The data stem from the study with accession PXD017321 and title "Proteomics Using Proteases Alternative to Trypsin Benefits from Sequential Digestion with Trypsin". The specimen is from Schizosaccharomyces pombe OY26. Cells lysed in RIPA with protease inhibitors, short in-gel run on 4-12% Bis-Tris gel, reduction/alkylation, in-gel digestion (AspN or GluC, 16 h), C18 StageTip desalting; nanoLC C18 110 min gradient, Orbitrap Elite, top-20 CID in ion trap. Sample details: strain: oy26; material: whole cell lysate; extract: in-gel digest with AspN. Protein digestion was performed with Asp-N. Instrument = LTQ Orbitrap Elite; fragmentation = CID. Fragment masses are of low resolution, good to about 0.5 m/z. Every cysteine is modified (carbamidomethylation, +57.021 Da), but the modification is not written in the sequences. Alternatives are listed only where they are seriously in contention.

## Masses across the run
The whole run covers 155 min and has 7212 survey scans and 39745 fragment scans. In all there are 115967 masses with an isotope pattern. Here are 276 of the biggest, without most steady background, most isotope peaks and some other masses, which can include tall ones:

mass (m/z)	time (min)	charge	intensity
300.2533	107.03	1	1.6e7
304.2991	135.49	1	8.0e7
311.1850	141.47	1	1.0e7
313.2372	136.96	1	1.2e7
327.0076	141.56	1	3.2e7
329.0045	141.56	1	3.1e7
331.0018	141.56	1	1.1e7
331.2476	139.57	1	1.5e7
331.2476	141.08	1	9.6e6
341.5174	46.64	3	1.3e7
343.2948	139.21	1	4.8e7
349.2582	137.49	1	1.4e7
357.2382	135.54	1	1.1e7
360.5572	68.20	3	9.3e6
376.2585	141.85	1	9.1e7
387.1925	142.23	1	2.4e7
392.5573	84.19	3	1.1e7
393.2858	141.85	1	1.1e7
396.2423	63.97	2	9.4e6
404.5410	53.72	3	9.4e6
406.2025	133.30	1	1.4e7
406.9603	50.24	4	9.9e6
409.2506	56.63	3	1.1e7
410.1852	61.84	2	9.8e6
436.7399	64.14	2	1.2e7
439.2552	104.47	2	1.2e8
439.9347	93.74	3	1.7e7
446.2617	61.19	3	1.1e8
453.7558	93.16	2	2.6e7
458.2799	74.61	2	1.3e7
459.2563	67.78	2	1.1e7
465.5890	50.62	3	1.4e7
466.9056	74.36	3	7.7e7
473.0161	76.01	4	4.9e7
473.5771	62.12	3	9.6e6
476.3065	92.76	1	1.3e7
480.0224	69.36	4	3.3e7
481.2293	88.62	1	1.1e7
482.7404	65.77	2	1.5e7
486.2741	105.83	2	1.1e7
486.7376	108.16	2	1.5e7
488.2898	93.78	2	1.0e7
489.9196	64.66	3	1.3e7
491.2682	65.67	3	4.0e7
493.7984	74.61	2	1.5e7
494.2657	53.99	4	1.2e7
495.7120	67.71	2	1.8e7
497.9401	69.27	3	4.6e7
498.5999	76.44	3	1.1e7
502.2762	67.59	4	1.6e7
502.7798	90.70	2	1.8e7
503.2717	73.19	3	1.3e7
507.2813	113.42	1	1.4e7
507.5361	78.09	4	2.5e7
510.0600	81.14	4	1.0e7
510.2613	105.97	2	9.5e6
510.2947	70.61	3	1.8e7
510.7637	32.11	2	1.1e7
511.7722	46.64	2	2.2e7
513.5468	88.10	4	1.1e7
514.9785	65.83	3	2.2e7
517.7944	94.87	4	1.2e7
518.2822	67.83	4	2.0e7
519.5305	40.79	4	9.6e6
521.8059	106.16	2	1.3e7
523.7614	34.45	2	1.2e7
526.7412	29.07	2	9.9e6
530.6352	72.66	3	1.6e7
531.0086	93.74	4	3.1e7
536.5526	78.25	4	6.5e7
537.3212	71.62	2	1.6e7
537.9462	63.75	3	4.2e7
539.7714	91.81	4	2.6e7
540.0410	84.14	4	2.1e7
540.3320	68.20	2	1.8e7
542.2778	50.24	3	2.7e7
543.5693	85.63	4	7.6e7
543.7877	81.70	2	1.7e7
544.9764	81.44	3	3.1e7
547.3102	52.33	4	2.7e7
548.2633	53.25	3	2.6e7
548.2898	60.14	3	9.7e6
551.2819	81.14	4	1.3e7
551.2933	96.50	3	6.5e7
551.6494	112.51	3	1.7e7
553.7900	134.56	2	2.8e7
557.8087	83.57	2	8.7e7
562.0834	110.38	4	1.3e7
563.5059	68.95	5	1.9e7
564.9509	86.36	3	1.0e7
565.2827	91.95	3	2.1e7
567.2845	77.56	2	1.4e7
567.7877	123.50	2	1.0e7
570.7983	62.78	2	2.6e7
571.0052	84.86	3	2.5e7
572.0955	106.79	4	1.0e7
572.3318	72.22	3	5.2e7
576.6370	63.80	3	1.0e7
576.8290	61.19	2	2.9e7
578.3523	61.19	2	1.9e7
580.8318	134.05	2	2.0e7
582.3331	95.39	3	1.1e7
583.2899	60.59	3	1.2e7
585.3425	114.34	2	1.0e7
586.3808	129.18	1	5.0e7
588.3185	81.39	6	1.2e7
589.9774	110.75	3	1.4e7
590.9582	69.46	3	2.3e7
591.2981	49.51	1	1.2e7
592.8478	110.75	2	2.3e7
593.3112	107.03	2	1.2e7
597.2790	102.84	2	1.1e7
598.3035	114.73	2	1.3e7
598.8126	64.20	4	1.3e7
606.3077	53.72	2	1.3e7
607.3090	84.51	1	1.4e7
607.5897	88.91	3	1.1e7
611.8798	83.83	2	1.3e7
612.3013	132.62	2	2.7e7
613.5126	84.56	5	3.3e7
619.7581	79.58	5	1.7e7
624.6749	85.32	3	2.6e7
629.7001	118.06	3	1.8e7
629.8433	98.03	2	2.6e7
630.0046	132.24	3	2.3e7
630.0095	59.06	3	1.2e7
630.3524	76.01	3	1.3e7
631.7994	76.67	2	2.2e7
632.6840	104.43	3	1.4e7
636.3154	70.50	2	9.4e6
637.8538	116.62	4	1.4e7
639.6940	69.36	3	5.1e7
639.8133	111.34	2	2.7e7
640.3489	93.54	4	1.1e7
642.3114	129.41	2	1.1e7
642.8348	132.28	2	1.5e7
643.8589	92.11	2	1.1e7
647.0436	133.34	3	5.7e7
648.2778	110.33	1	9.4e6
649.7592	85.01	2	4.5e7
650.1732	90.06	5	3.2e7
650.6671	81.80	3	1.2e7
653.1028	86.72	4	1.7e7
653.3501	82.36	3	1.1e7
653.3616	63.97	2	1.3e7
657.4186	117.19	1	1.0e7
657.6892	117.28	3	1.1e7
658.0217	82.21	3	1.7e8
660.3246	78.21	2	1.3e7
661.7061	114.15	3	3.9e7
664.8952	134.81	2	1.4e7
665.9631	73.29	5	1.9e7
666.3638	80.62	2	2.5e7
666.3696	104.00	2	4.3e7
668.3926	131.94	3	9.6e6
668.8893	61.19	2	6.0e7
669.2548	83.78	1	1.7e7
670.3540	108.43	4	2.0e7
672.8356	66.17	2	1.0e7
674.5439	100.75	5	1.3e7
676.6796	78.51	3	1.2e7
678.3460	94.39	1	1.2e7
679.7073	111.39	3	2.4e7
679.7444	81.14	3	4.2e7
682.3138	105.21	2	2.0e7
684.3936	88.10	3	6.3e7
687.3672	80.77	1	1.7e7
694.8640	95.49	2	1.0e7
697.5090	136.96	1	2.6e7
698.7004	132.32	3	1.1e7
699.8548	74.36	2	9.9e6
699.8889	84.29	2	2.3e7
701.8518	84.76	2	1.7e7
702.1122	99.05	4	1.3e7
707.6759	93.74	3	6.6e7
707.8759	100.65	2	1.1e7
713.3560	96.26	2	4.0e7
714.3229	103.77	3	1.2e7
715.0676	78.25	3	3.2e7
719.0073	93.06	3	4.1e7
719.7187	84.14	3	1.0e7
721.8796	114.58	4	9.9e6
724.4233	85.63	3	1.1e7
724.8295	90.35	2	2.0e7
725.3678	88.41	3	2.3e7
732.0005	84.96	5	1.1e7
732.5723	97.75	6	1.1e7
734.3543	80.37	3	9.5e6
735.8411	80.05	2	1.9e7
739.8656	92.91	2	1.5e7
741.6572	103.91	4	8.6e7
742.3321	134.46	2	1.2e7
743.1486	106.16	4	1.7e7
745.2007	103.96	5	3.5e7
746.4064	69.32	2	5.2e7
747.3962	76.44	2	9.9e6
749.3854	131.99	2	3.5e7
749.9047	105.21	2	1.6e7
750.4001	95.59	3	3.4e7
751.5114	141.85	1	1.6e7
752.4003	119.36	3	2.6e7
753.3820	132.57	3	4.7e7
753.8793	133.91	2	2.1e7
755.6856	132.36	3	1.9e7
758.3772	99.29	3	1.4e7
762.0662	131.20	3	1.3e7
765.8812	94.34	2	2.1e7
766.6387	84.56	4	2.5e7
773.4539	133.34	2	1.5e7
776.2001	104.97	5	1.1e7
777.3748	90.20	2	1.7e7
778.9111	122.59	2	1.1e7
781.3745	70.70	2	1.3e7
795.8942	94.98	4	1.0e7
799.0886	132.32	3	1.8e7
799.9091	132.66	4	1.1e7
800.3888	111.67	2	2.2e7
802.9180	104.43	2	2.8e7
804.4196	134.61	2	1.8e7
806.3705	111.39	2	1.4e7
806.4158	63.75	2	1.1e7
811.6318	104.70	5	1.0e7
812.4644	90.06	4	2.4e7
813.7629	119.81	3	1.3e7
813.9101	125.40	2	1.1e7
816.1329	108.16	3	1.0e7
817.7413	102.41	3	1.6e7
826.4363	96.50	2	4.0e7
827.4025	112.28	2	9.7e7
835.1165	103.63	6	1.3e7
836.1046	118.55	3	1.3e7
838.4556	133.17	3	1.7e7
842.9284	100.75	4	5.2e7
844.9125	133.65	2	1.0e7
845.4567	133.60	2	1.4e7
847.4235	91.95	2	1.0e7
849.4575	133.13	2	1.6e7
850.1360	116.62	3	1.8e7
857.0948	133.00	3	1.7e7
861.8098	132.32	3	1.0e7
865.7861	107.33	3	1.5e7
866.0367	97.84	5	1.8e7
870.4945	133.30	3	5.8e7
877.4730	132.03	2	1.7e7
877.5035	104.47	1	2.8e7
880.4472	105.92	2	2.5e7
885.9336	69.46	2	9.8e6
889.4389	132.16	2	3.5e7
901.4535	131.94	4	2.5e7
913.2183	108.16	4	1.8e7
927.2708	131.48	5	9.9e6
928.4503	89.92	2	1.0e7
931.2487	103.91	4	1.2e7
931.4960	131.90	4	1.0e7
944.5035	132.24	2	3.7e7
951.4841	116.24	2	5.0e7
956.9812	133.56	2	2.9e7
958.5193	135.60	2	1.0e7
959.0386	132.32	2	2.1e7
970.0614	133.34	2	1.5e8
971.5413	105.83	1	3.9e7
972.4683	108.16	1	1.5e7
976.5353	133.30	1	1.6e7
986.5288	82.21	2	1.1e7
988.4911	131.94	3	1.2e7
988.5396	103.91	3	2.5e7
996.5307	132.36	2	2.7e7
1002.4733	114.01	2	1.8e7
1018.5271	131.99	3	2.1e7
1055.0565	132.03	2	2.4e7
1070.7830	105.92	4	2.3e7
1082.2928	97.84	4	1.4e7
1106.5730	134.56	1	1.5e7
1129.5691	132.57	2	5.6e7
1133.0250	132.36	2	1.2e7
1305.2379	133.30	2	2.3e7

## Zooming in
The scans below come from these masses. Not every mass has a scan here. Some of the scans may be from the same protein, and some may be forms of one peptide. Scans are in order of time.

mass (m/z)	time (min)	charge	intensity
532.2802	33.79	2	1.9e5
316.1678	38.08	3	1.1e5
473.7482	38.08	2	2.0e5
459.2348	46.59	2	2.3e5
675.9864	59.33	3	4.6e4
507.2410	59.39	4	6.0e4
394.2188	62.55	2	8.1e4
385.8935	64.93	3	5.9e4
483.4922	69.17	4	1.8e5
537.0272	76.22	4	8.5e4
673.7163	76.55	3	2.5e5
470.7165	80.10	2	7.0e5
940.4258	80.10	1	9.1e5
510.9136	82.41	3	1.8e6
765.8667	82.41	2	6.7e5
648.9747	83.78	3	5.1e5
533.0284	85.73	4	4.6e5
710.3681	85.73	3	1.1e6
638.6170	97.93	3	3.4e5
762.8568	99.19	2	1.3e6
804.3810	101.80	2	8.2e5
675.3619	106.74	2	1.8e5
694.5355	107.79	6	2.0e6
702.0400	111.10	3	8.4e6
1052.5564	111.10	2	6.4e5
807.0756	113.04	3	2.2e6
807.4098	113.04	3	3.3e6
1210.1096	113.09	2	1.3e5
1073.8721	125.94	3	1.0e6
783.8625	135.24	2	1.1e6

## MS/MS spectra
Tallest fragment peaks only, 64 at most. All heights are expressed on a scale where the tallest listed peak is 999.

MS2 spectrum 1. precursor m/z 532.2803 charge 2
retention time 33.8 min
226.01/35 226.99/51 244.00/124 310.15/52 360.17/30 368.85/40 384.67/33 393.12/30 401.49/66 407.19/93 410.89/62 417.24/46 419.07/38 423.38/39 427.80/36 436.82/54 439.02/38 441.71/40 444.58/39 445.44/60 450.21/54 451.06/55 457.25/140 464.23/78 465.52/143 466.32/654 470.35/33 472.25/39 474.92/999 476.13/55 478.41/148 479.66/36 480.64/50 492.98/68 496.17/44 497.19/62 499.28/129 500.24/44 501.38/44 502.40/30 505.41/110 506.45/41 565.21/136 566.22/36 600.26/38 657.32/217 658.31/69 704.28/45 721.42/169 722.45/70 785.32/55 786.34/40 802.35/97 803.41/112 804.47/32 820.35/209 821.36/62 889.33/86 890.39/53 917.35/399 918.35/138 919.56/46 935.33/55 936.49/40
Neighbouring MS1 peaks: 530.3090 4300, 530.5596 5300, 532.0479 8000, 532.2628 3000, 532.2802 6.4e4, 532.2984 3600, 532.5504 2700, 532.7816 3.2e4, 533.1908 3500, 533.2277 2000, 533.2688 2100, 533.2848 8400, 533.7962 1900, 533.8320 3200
Sequence: DQVRTGPYK - confident
Ions assigned:
310.15: y2
407.19: y3
464.23: y4
565.21: y5
721.42: y6
820.35: y7
474.92: y8^2
244.00: b2
499.28: b4
600.26: b5
657.32: b6
917.35: b8
802.35: y7-18
803.41: y7-17
226.01: b2-18
226.99: b2-17
889.33: a8
500.24: b4 13C
566.22: y5 13C
658.31: b6 13C
722.45: y6 13C
804.47: y7-17 13C
821.36: y7 13C
918.35: b8 13C

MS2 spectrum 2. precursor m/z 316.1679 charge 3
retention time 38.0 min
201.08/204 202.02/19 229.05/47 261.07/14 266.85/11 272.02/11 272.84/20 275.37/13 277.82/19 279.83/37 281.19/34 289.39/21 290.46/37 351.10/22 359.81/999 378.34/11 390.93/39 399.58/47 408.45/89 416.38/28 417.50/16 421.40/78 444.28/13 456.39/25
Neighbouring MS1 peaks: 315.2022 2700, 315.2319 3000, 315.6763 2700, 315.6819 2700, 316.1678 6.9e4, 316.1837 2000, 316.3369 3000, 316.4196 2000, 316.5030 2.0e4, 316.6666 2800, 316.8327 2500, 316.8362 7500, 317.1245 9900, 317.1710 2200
Sequence: DICRRNL - confident
Ions assigned:
279.83: y4^2
359.81: y5^2
416.38: y6^2
408.45: b6^2
201.08: a2

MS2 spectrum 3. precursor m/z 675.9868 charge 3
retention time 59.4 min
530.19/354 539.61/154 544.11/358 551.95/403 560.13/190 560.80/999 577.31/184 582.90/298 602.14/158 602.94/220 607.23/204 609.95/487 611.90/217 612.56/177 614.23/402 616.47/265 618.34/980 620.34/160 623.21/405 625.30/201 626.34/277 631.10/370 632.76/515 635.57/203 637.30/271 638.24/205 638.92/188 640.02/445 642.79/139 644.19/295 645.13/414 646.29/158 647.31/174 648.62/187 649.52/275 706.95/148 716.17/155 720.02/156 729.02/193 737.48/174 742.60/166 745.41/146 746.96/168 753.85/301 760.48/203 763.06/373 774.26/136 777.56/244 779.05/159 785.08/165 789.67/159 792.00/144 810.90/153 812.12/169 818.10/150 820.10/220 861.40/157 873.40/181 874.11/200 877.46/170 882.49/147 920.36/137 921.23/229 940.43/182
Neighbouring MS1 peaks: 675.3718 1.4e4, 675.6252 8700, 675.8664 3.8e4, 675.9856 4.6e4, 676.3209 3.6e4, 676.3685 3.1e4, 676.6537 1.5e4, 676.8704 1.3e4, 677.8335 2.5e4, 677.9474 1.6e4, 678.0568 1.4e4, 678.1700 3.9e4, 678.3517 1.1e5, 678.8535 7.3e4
Sequence: DASNNYARGHYTVGKEMI - confident
Ions assigned:
577.31: y5
777.56: y7
940.43: y8
763.06: y13^2
820.10: y14^2
614.23: y16^3
544.11: b10^2
625.30: b11^2
753.85: b14^2
818.10: b15^2
882.49: b16^2

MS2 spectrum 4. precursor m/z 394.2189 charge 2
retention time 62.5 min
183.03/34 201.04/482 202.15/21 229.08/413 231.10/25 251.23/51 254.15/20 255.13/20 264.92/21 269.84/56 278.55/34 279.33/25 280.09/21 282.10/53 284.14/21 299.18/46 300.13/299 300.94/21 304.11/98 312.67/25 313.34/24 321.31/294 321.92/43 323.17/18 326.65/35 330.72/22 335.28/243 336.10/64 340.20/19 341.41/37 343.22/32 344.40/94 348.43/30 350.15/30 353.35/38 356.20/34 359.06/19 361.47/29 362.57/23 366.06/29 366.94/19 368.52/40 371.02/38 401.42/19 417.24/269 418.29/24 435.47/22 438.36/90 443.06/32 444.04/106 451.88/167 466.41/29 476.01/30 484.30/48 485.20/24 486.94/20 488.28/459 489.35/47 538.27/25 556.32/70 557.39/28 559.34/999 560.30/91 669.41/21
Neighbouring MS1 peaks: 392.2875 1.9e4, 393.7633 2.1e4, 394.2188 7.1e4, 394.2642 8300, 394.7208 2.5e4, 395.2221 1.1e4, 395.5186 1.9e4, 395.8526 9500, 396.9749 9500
Sequence: DLAALER - fairly confident; else IDAAIER - doubtful
More than one peptide fits the precursor and some of the fragments.
Ions assigned, taking the likeliest candidate:
304.11: y2
417.24: y3
488.28: y4
559.34: y5
229.08: b2
300.13: b3
484.30: b5
282.10: b3-18
201.04: a2
418.29: y3 13C
489.35: y4 13C
560.30: y5 13C

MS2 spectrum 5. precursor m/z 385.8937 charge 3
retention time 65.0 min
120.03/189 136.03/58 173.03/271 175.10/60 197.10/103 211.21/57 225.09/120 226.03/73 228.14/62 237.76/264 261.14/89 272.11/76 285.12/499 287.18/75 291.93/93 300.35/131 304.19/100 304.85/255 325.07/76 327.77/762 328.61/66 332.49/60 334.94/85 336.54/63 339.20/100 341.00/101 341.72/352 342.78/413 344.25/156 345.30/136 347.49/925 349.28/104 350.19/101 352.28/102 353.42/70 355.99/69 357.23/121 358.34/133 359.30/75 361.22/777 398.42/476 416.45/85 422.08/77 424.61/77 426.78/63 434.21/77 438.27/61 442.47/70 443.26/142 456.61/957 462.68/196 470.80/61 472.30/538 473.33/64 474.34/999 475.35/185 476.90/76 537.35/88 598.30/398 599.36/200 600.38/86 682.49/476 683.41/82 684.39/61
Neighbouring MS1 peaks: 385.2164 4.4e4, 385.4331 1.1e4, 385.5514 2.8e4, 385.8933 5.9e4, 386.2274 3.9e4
Sequence: RAIMPILGER - confident
Ions assigned:
175.10: y1
304.19: y2
361.22: y3
474.34: y4
237.76: y4^2
342.78: y6^2
228.14: b2
472.30: b4
285.12: b5^2
682.49: b6
341.72: b6^2
398.42: b7^2
426.78: b8^2
287.18: y2-17
344.25: y3-17
211.21: b2-17
473.33: b4 13C
475.35: y4 13C
683.41: b6 13C

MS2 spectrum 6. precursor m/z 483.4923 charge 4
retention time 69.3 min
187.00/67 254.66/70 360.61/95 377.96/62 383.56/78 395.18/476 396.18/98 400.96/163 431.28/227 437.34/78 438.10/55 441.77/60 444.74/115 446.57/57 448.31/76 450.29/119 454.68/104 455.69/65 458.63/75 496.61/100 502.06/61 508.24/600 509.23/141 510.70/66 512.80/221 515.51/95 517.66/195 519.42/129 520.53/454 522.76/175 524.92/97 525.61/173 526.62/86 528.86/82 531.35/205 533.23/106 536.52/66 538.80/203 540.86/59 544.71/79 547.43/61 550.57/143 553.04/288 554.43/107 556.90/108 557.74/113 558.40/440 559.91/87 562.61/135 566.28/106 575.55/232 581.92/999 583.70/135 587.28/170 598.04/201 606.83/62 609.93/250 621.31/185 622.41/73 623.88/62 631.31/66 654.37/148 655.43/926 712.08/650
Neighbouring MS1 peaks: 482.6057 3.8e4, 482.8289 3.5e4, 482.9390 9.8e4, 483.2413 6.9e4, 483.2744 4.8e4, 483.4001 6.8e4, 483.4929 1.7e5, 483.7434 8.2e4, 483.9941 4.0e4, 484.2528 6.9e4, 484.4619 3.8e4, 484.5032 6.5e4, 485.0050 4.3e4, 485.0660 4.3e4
Sequence: DPRTGRYMATCLLYRG isolated at M+1 - fairly confident
Ions assigned:
395.18: y3
508.24: y4
254.66: y4^2
621.31: y5
441.77: y7^2
524.92: b9^2
575.55: b10^2
655.43: b11^2
712.08: b12^2
396.18: y3 13C
622.41: y5 13C

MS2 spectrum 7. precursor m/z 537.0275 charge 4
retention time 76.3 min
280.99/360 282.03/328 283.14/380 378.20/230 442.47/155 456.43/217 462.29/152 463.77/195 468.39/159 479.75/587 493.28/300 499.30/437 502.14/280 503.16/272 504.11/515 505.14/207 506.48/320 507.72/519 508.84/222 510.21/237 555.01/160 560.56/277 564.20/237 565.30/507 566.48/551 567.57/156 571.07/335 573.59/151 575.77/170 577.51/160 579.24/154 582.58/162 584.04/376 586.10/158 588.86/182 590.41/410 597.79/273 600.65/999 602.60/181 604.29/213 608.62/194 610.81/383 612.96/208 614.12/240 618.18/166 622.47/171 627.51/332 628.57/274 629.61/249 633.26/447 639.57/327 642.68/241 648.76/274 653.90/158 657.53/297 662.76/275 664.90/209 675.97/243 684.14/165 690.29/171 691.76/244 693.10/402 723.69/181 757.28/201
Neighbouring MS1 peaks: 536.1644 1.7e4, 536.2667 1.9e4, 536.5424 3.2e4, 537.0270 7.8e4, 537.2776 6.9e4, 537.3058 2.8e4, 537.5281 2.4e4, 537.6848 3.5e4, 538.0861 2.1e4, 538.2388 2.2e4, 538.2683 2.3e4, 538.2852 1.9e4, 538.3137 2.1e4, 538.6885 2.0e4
Sequence: DDM[Oxidation]AALQAGVHVVVGTPGRVH - confident
Ions assigned:
468.39: y4
565.30: y5
657.53: y13^2
693.10: y14^2
566.48: y17^3
378.20: b3
633.26: b6
612.96: b12^2

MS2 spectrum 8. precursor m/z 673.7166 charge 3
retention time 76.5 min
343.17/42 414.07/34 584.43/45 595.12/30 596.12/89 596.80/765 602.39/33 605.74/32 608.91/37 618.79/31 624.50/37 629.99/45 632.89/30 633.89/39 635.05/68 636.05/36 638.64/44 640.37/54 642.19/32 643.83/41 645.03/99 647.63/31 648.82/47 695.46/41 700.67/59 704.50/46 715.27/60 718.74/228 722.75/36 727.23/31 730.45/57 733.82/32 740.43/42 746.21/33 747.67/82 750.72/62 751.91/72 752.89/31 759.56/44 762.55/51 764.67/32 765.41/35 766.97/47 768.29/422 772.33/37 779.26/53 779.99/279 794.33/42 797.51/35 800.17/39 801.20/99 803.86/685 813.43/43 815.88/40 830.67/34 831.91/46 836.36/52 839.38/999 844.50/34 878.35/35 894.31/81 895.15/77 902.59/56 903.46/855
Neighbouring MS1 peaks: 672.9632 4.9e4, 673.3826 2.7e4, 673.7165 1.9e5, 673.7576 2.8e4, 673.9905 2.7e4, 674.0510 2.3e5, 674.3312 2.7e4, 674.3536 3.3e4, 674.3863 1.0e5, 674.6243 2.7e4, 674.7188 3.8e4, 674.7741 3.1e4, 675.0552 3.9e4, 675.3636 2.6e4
Sequence: DVQAAVTSIKSRRTIQFV - fairly confident
Ions assigned:
718.74: y12^2
768.29: y13^2
803.86: y14^2
839.38: y15^2
903.46: y16^2
343.17: b3
584.43: b6
772.33: b8
894.31: y16-18^2

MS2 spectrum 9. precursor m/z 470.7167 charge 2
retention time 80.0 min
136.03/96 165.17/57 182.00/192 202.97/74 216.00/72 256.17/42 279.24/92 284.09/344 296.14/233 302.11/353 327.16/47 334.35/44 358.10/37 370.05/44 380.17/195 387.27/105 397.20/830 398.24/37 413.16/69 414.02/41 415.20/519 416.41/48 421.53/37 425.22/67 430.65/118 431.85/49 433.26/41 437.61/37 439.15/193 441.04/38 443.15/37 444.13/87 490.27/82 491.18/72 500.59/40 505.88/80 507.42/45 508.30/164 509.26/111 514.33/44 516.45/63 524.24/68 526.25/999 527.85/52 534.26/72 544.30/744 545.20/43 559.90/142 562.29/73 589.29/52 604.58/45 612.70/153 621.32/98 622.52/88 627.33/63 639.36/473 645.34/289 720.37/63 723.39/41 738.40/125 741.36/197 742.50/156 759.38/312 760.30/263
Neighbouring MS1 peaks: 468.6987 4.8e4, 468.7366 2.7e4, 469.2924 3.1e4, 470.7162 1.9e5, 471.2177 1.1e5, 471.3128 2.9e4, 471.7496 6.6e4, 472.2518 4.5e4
Sequence: DSVIETNY - confident
Ions assigned:
182.00: y1
296.14: y2
397.20: y3
526.25: y4
639.36: y5
738.40: y6
302.11: b3
415.20: b4
544.30: b5
645.34: b6
759.38: b7
380.17: y3-17
621.32: y5-18
720.37: y6-18
284.09: b3-18
627.33: b6-18
741.36: b7-18
387.27: a4
136.03: Imm-Y
398.24: y3 13C
545.20: b5 13C

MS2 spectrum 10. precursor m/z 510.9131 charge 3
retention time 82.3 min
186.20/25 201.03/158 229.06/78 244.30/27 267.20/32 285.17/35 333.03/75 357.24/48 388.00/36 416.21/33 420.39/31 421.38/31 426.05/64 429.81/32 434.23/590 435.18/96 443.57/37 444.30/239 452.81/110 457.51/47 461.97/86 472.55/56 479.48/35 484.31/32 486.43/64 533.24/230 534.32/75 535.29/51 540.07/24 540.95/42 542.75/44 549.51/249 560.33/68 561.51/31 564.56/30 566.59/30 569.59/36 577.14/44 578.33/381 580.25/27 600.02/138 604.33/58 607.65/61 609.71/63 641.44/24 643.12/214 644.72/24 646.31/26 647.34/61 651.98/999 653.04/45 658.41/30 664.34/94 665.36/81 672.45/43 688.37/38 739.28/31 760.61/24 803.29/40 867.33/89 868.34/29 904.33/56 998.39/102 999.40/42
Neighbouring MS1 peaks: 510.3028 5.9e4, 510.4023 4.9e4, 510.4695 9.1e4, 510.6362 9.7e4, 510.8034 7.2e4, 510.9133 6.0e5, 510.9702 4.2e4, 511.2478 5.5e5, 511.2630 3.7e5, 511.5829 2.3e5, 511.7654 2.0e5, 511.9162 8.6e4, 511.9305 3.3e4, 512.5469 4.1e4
Sequence: DLFHPEQMVTGKE - confident
Ions assigned:
434.23: y4
533.24: y5
664.34: y6
578.33: y10^2
651.98: y11^2
229.06: b2
739.28: b6
867.33: b7
998.39: b8
549.51: b9^2
600.02: b10^2
461.97: b12^3
416.21: y4-18
646.31: y6-18
201.03: a2
435.18: y4 13C
534.32: y5 13C
868.34: b7 13C
999.40: b8 13C

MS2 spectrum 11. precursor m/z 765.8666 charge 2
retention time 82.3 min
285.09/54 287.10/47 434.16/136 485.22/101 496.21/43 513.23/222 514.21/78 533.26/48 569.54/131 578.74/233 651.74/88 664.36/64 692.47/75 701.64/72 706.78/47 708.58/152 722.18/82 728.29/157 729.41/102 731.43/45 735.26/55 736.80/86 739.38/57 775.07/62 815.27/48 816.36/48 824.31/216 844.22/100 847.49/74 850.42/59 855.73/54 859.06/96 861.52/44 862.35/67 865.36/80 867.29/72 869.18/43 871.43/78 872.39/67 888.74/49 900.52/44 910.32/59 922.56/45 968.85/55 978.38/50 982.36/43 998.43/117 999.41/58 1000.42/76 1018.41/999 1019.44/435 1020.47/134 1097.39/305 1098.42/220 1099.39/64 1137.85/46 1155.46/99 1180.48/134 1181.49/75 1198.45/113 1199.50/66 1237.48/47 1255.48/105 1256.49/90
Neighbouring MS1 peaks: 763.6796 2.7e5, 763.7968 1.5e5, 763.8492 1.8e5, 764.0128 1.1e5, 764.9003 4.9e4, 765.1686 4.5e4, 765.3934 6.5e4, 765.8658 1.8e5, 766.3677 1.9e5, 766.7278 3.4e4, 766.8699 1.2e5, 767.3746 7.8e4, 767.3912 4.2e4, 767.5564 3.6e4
Same neutral mass as scan 10, in a different charge state and at about the same time. The peaks in common include scan 10's b6, b7, b8, y4, y5, y6, y10^2 and y11^2.
Sequence: DLFHPEQMVTGKE - confident
Ions assigned:
434.16: y4
533.26: y5
664.36: y6
1018.41: y9
1155.46: y10
578.74: y10^2
651.74: y11^2
708.58: y12^2
513.23: b4
739.38: b6
867.29: b7
998.43: b8
1097.39: b9
1198.45: b10
1255.48: b11
1000.42: y9-18
850.42: b7-17
1180.48: b10-18
1237.48: b11-18
485.22: a4
514.21: b4 13C
999.41: b8 13C
1019.44: y9 13C
1098.42: b9 13C
1199.50: b10 13C
1256.49: b11 13C

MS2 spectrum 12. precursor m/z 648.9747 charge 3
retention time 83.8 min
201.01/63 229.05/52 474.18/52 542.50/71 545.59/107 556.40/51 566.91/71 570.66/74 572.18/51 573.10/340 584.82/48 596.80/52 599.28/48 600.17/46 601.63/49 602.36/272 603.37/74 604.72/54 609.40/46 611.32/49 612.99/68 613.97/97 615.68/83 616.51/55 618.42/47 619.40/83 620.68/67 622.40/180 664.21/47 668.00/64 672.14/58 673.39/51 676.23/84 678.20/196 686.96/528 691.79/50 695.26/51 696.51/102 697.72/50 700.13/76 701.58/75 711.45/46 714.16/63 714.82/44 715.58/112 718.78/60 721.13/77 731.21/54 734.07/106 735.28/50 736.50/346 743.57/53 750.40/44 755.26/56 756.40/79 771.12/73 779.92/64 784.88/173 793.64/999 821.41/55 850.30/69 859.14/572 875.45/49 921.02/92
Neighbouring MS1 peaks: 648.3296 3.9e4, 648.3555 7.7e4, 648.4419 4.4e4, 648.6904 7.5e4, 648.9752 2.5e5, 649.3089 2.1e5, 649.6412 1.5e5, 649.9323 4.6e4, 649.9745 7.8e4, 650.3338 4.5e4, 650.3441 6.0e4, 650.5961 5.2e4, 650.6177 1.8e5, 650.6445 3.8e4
Sequence: DLMNVECHACIGGTLVR - confident
Ions assigned:
545.59: y5
602.36: y6
715.58: y7
875.45: y8
542.50: y10^2
622.40: y11^2
686.96: y12^2
736.50: y13^2
793.64: y14^2
859.14: y15^2
229.05: b2
615.68: b10^2
779.92: b14^2
573.10: y15^3 or b5
678.20: y12-18^2 or y12-17^2
603.37: y6 13C

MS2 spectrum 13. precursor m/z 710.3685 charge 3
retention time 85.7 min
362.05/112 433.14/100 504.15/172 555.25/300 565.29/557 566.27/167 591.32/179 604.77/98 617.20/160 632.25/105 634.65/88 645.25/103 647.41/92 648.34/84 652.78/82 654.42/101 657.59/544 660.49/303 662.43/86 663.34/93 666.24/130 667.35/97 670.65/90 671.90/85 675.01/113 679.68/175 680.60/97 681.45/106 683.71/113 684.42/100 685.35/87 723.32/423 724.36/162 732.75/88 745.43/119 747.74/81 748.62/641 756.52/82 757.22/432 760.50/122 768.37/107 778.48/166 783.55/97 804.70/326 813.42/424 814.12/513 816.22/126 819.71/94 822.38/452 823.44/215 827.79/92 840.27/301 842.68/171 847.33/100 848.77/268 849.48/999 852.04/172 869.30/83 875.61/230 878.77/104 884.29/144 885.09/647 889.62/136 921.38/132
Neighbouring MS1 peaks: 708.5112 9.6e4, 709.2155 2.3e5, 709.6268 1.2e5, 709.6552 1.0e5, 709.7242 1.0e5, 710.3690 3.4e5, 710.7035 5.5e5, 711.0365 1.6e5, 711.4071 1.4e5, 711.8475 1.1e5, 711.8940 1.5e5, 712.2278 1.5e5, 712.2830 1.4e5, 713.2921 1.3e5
Against scan 7, this peptide measures about 16.00 Da lighter. Shared peaks include that scan's y5 and y13^2. Moved by the same mass, divided by the ion's charge: that scan's b3 to 362.05, b6 to 617.20, b12^2 to 604.77.
Sequence: DDMAALQAGVHVVVGTPGRVH - confident
Ions assigned:
565.29: y5
666.24: y6
723.32: y7
822.38: y8
921.38: y9
657.59: y13^2
757.22: y15^2
813.42: y16^2
849.48: y17^2
362.05: b3
433.14: b4
504.15: b5
617.20: b6
816.22: b8
555.25: b11^2
604.77: b12^2
654.42: b13^2
566.27: y5 13C
724.36: y7 13C
823.44: y8 13C

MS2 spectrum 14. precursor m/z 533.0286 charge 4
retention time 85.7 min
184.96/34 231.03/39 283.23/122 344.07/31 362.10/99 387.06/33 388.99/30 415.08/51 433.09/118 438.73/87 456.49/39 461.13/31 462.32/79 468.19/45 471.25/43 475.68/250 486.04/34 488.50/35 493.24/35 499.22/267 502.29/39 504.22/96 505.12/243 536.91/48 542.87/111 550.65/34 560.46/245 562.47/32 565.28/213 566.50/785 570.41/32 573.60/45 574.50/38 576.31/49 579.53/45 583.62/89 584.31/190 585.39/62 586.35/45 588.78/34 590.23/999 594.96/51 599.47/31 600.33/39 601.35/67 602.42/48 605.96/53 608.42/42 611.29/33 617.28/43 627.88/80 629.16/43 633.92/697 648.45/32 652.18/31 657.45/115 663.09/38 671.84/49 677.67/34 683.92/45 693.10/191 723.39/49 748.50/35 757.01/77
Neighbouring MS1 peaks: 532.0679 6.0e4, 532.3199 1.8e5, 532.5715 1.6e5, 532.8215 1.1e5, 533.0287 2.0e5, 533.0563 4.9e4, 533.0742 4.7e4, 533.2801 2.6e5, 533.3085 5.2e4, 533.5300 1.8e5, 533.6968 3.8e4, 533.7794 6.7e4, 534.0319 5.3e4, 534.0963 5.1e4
Same neutral mass as scan 13, at another charge and at about the same time. Shared peaks include that scan's b3, b4, b5, b6, y5 and y13^2.
Sequence: DDMAALQAGVHVVVGTPGRVH - confident
Ions assigned:
468.19: y4
565.28: y5
283.23: y5^2
657.45: y13^2
438.73: y13^3
693.10: y14^2
505.12: y15^3
542.87: y16^3
566.50: y17^3
590.23: y18^3
633.92: y19^3
231.03: b2
362.10: b3
433.09: b4
504.22: b5
617.28: b6

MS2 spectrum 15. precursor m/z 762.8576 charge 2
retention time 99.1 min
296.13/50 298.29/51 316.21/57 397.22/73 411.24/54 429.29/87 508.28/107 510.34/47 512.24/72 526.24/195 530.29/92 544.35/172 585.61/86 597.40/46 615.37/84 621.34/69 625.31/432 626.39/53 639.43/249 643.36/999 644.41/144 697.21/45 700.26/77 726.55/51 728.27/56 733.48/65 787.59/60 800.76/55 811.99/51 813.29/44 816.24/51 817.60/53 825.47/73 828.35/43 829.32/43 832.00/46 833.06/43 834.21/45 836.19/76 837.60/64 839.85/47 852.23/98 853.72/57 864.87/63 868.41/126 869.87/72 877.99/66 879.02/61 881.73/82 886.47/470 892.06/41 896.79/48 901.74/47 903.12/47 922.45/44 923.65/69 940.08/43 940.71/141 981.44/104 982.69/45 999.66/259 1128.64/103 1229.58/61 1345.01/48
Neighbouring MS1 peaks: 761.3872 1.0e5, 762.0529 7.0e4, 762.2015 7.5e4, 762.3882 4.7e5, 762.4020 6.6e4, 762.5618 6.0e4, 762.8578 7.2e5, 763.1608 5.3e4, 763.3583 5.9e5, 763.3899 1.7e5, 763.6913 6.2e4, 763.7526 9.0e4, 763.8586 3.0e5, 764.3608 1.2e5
Against scan 9, the neutral mass is about 584.28 Da heavier. Shared peaks include scan 9's y2, y3, y4 and y5. Shifted by that mass: that scan's b3 to 886.47 (b8 here), b4 to 999.66 (b9 here), b5 to 1128.64 (b10 here), b6 to 1229.58 (b11 here).
Sequence: VDQLEDSVIETNY - confident
Ions assigned:
296.13: y2
397.22: y3
526.24: y4
639.43: y5
825.47: y7
940.71: y8
585.61: b5
700.26: b6
787.59: b7
886.47: b8
999.66: b9
1128.64: b10
1229.58: b11
508.28: y4-18
621.34: y5-18
922.45: y8-18
868.41: b8-18
981.44: b9-18
982.69: b9-17

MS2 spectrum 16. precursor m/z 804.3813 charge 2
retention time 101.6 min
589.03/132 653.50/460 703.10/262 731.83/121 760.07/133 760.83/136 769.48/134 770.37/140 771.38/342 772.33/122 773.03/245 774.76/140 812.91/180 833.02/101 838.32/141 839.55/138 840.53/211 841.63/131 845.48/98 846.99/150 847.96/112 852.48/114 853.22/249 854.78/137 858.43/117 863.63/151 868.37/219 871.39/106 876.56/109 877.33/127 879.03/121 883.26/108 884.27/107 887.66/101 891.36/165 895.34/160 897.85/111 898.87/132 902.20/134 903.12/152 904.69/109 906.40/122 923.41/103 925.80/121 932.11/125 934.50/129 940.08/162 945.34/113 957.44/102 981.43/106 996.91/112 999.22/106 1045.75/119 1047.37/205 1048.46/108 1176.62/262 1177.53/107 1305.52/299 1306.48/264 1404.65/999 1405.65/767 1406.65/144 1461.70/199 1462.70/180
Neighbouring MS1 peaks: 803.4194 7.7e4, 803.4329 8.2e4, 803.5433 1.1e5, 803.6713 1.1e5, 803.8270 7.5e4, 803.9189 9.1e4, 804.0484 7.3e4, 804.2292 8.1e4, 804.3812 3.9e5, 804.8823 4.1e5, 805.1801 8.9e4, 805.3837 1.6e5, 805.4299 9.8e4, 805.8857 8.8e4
Sequence: DLAALERDYEEVGQ - confident
Ions assigned:
769.48: b7
1047.37: b9
1176.62: b10
1305.52: b11
653.50: b11^2
1404.65: b12
1461.70: b13
1048.46: b9 13C
1177.53: b10 13C
1306.48: b11 13C
1405.65: b12 13C
1462.70: b13 13C

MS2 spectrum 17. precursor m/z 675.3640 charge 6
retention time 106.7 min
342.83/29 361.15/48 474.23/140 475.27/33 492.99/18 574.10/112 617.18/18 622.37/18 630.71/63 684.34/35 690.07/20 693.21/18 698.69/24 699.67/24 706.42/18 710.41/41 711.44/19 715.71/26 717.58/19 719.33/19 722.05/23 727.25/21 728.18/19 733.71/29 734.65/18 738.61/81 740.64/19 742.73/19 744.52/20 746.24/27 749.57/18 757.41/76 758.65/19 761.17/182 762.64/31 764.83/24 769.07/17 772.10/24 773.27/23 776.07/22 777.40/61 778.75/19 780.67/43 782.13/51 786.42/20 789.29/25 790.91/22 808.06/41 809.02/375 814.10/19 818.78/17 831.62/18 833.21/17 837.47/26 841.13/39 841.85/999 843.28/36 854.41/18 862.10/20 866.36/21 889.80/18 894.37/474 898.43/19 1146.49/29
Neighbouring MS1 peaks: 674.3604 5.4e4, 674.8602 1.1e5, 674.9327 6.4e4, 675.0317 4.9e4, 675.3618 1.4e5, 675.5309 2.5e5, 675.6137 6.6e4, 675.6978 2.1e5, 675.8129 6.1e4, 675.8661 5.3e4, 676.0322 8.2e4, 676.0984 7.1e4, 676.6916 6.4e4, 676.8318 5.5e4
Sequence: DMNLKPELLRGIYAYGFERPSAIQQRAIMPILGER isolated at M+1 - fairly confident
Ions assigned:
474.23: y4
684.34: y6
342.83: y6^2
808.06: b14^2
841.85: y15^2 or b22^3
475.27: y4 13C

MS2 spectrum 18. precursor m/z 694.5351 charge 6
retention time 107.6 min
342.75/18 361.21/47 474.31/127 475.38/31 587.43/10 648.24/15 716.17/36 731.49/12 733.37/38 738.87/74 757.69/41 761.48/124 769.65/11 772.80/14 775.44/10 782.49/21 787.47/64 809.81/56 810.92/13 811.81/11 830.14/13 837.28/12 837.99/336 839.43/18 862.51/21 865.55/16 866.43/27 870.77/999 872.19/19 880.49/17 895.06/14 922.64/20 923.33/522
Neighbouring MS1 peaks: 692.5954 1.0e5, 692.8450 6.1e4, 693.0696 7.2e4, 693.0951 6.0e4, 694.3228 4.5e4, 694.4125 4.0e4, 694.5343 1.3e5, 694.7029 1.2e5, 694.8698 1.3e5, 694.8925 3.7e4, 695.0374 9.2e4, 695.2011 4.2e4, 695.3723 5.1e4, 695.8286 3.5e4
Sequence: DDMNLKPELLRGIYAYGFERPSAIQQRAIMPILGER isolated at M+1 - tentative
Ions assigned:
361.21: y3
474.31: y4
475.38: y4 13C

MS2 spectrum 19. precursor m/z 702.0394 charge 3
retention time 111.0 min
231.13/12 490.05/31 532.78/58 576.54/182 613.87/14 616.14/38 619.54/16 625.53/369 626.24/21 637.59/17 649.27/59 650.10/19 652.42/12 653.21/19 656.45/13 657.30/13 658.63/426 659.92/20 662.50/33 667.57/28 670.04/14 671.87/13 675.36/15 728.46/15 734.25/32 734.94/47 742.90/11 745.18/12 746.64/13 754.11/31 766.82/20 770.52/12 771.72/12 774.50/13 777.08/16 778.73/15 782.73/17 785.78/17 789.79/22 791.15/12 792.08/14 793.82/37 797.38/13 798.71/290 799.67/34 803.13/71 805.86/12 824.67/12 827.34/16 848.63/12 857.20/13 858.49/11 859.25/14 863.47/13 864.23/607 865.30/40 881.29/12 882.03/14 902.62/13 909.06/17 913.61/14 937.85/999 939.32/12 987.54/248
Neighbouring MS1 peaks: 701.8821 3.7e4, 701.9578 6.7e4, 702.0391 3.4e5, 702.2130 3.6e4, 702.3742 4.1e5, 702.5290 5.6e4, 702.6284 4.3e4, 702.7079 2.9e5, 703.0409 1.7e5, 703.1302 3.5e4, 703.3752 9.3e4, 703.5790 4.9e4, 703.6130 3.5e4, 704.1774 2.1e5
Sequence: DMIQRRALPTDAVQMFVL - fairly confident
Ions assigned:
649.27: b11^2
734.25: b13^2
798.71: b14^2
864.23: b15^2
937.85: b16^2
625.53: b16^3
658.63: b17^3
626.24: b5-18
576.54: b15^3 or y15-18^3

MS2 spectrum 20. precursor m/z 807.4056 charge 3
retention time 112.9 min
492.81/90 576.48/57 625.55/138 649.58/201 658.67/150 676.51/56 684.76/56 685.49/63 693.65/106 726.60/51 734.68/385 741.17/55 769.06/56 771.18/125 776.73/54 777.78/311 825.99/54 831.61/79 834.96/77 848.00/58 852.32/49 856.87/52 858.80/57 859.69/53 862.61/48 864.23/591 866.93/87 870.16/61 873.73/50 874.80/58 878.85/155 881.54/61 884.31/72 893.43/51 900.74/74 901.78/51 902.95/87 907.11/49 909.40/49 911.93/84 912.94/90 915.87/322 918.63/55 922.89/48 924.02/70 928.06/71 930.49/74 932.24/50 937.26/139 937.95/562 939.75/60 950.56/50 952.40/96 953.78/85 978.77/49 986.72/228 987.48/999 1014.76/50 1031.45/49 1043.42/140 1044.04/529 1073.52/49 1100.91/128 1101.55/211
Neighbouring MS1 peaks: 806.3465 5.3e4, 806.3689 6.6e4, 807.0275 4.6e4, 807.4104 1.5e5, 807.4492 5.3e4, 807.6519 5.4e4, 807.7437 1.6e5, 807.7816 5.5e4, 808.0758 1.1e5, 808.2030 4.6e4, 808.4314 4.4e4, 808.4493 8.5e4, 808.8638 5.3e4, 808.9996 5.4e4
Sequence: DMIQRRALPTDAVQ[Deamidated]MFVLDEA - tentative; else DMIQ[Deamidated]RRALPTDAVQMFVLDEA - doubtful; else DMIQR[Deamidated]RALPTDAVQMFVLDEA - doubtful; else DMIQRR[Deamidated]ALPTDAVQMFVLDEA - doubtful
Localization is not certain.
Ions assigned, taking the likeliest candidate:
492.81: b8^2
649.58: b11^2
734.68: b13^2
864.23: b15^2
937.95: b16^2
987.48: b17^2
658.67: b17^3
1044.04: b18^2
1101.55: b19^2
777.78: b20^3

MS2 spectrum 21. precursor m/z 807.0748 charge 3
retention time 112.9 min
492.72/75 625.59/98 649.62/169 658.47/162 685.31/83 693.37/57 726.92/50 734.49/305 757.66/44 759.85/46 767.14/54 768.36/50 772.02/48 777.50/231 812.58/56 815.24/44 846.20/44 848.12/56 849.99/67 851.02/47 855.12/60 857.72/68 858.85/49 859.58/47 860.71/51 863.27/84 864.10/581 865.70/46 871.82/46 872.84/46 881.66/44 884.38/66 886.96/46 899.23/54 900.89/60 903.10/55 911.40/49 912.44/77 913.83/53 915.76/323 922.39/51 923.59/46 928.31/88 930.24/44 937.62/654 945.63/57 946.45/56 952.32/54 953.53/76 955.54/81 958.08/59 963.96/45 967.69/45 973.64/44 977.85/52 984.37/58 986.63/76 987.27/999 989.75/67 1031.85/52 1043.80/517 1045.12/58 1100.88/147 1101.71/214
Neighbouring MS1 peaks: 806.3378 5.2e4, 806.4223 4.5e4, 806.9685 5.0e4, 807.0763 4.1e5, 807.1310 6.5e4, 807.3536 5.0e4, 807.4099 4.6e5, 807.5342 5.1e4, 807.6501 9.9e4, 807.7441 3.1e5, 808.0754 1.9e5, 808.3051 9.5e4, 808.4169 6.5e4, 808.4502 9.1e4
Against scan 19, the neutral mass is about 315.11 Da heavier. Shared peaks include scan 19's b11^2, b15^2, b16^2, b16^3 and b17^3.
Sequence: DMIQRRALPTDAVQMFVLDEA - confident
Ions assigned:
693.37: y6
649.62: b11^2
685.31: b12^2
864.10: b15^2
937.62: b16^2
625.59: b16^3
987.27: b17^2
658.47: b17^3
1043.80: b18^2
1100.88: b19^2
777.50: b20^3
734.49: b13^2 or b19^3

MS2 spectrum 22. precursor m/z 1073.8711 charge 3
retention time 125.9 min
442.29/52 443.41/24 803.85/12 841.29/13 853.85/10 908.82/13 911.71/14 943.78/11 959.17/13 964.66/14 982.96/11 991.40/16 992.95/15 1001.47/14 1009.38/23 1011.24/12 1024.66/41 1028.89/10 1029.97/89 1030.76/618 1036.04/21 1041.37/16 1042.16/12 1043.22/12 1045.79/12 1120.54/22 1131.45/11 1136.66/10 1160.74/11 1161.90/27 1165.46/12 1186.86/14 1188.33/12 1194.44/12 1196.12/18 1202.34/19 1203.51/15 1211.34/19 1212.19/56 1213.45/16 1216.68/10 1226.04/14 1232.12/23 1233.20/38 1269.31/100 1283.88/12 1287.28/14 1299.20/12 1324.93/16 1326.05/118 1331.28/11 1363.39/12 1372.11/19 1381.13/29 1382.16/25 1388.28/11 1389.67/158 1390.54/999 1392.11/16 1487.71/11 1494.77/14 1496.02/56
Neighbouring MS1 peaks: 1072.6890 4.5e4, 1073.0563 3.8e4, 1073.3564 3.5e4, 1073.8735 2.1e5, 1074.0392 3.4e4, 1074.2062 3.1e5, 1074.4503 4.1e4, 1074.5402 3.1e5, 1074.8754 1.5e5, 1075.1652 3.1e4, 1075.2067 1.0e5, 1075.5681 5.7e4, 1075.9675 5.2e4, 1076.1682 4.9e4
Sequence: DGFGTFFSETGQGKFVPRSIYVDLEPNVI - fairly confident
Ions assigned:
442.29: y4
1161.90: b21^2
1389.67: b25^2
1029.97: y28-18^3 or y28-17^3

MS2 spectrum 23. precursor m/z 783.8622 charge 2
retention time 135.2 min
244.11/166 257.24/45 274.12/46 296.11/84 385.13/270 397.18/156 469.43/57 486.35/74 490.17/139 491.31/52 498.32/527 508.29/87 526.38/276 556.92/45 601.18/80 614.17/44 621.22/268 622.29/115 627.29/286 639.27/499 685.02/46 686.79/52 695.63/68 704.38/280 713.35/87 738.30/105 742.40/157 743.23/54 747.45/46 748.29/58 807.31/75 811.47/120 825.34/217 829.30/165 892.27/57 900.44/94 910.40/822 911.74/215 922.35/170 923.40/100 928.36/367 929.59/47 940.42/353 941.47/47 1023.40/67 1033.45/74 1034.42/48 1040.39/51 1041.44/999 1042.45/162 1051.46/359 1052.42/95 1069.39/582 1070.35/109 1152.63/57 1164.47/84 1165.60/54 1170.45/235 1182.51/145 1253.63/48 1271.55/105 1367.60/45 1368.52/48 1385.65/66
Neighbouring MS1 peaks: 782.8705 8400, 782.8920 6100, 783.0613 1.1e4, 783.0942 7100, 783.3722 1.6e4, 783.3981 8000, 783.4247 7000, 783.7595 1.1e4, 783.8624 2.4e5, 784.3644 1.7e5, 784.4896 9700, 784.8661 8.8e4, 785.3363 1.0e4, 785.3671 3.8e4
Against scan 15, this peptide measures about 42.01 Da heavier. Recurring here: scan 15's y2, y3, y5, y7 and y8. Moved by the same mass: that scan's b5 to 627.29, b6 to 742.40, b7 to 829.30, b8 to 928.36, b9 to 1041.44.
Sequence: [Acetyl]-VDQLEDSVIETNY - confident
Ions assigned:
296.11: y2
397.18: y3
639.27: y5
738.30: y6
825.34: y7
940.42: y8
1069.39: y9
1182.51: y10
257.24: b2
385.13: b3
498.32: b4
627.29: b5
742.40: b6
829.30: b7
928.36: b8
1041.44: b9
1170.45: b10
1271.55: b11
1385.65: b12
621.22: y5-18
807.31: y7-18
922.35: y8-18
1051.46: y9-18
1164.47: y10-18
910.40: b8-18
1023.40: b9-18
1152.63: b10-18
1253.63: b11-18
1367.60: b12-18
1368.52: b12-17
622.29: y5-18 13C
743.23: b6 13C
941.47: y8 13C
1042.45: b9 13C
1070.35: y9 13C
1165.60: y10-18 13C

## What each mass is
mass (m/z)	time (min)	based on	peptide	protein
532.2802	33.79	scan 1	DQVRTGPYK	nda2
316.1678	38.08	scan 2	DICRRNL	nda2 (or a close relative)
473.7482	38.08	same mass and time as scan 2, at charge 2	DICRRNL	nda2 (or a close relative)
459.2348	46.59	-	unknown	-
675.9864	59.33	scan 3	DASNNYARGHYTVGKEMI	nda2
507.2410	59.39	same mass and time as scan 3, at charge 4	DASNNYARGHYTVGKEMI	nda2
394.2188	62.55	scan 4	DLAALER	nda2 (or a close relative)
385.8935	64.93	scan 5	RAIMPILGER	tif1
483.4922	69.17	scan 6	DPRTGRYMATCLLYRG isolated at M+1	nda2
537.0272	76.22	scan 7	DDM[Oxidation]AALQAGVHVVVGTPGRVH	tif1
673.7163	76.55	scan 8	DVQAAVTSIKSRRTIQFV	nda2
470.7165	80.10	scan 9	DSVIETNY	tif1
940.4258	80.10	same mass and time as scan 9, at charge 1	DSVIETNY	tif1
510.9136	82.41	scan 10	DLFHPEQMVTGKE	nda2
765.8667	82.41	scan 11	DLFHPEQMVTGKE	nda2
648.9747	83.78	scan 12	DLMNVECHACIGGTLVR	tif1
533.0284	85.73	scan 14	DDMAALQAGVHVVVGTPGRVH	tif1
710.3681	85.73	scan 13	DDMAALQAGVHVVVGTPGRVH	tif1
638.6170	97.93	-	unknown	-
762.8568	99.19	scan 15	VDQLEDSVIETNY	tif1
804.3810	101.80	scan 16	DLAALERDYEEVGQ	nda2 (or a close relative)
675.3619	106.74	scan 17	DMNLKPELLRGIYAYGFERPSAIQQRAIMPILGER isolated at M+1	tif1
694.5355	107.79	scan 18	DDMNLKPELLRGIYAYGFERPSAIQQRAIMPILGER isolated at M+1 (uncertain)	tif1, if the peptide is right
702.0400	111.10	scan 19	DMIQRRALPTDAVQMFVL	tif1
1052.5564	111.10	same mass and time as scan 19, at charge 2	DMIQRRALPTDAVQMFVL	tif1
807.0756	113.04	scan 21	DMIQRRALPTDAVQMFVLDEA	tif1
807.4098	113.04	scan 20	DMIQRRALPTDAVQ[Deamidated]MFVLDEA (site uncertain)	tif1
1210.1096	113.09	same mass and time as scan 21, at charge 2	DMIQRRALPTDAVQMFVLDEA	tif1
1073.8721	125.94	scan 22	DGFGTFFSETGQGKFVPRSIYVDLEPNVI	nda2
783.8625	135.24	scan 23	[Acetyl]-VDQLEDSVIETNY	tif1

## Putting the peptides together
- Scans 1, 2, 3, 4, 6, 8, 10, 11, 16 and 22: 9 peptides of Tubulin alpha-1 chain (nda2, P04688). These scans cover residues 51-119, 215-221, 310-325, 331-348 and 428-441 of its 455 residues. 3 of the peptides could also come from a close relative.
- Scans 5, 7, 9, 12, 13, 14, 15, 17, 19, 20, 21 and 23: 8 peptides of ATP-dependent RNA helicase eIF4A (tif1, P47943). These scans cover residues 2-14, 23-57 and 112-170 of its 392 residues. Scan 18 may belong here too.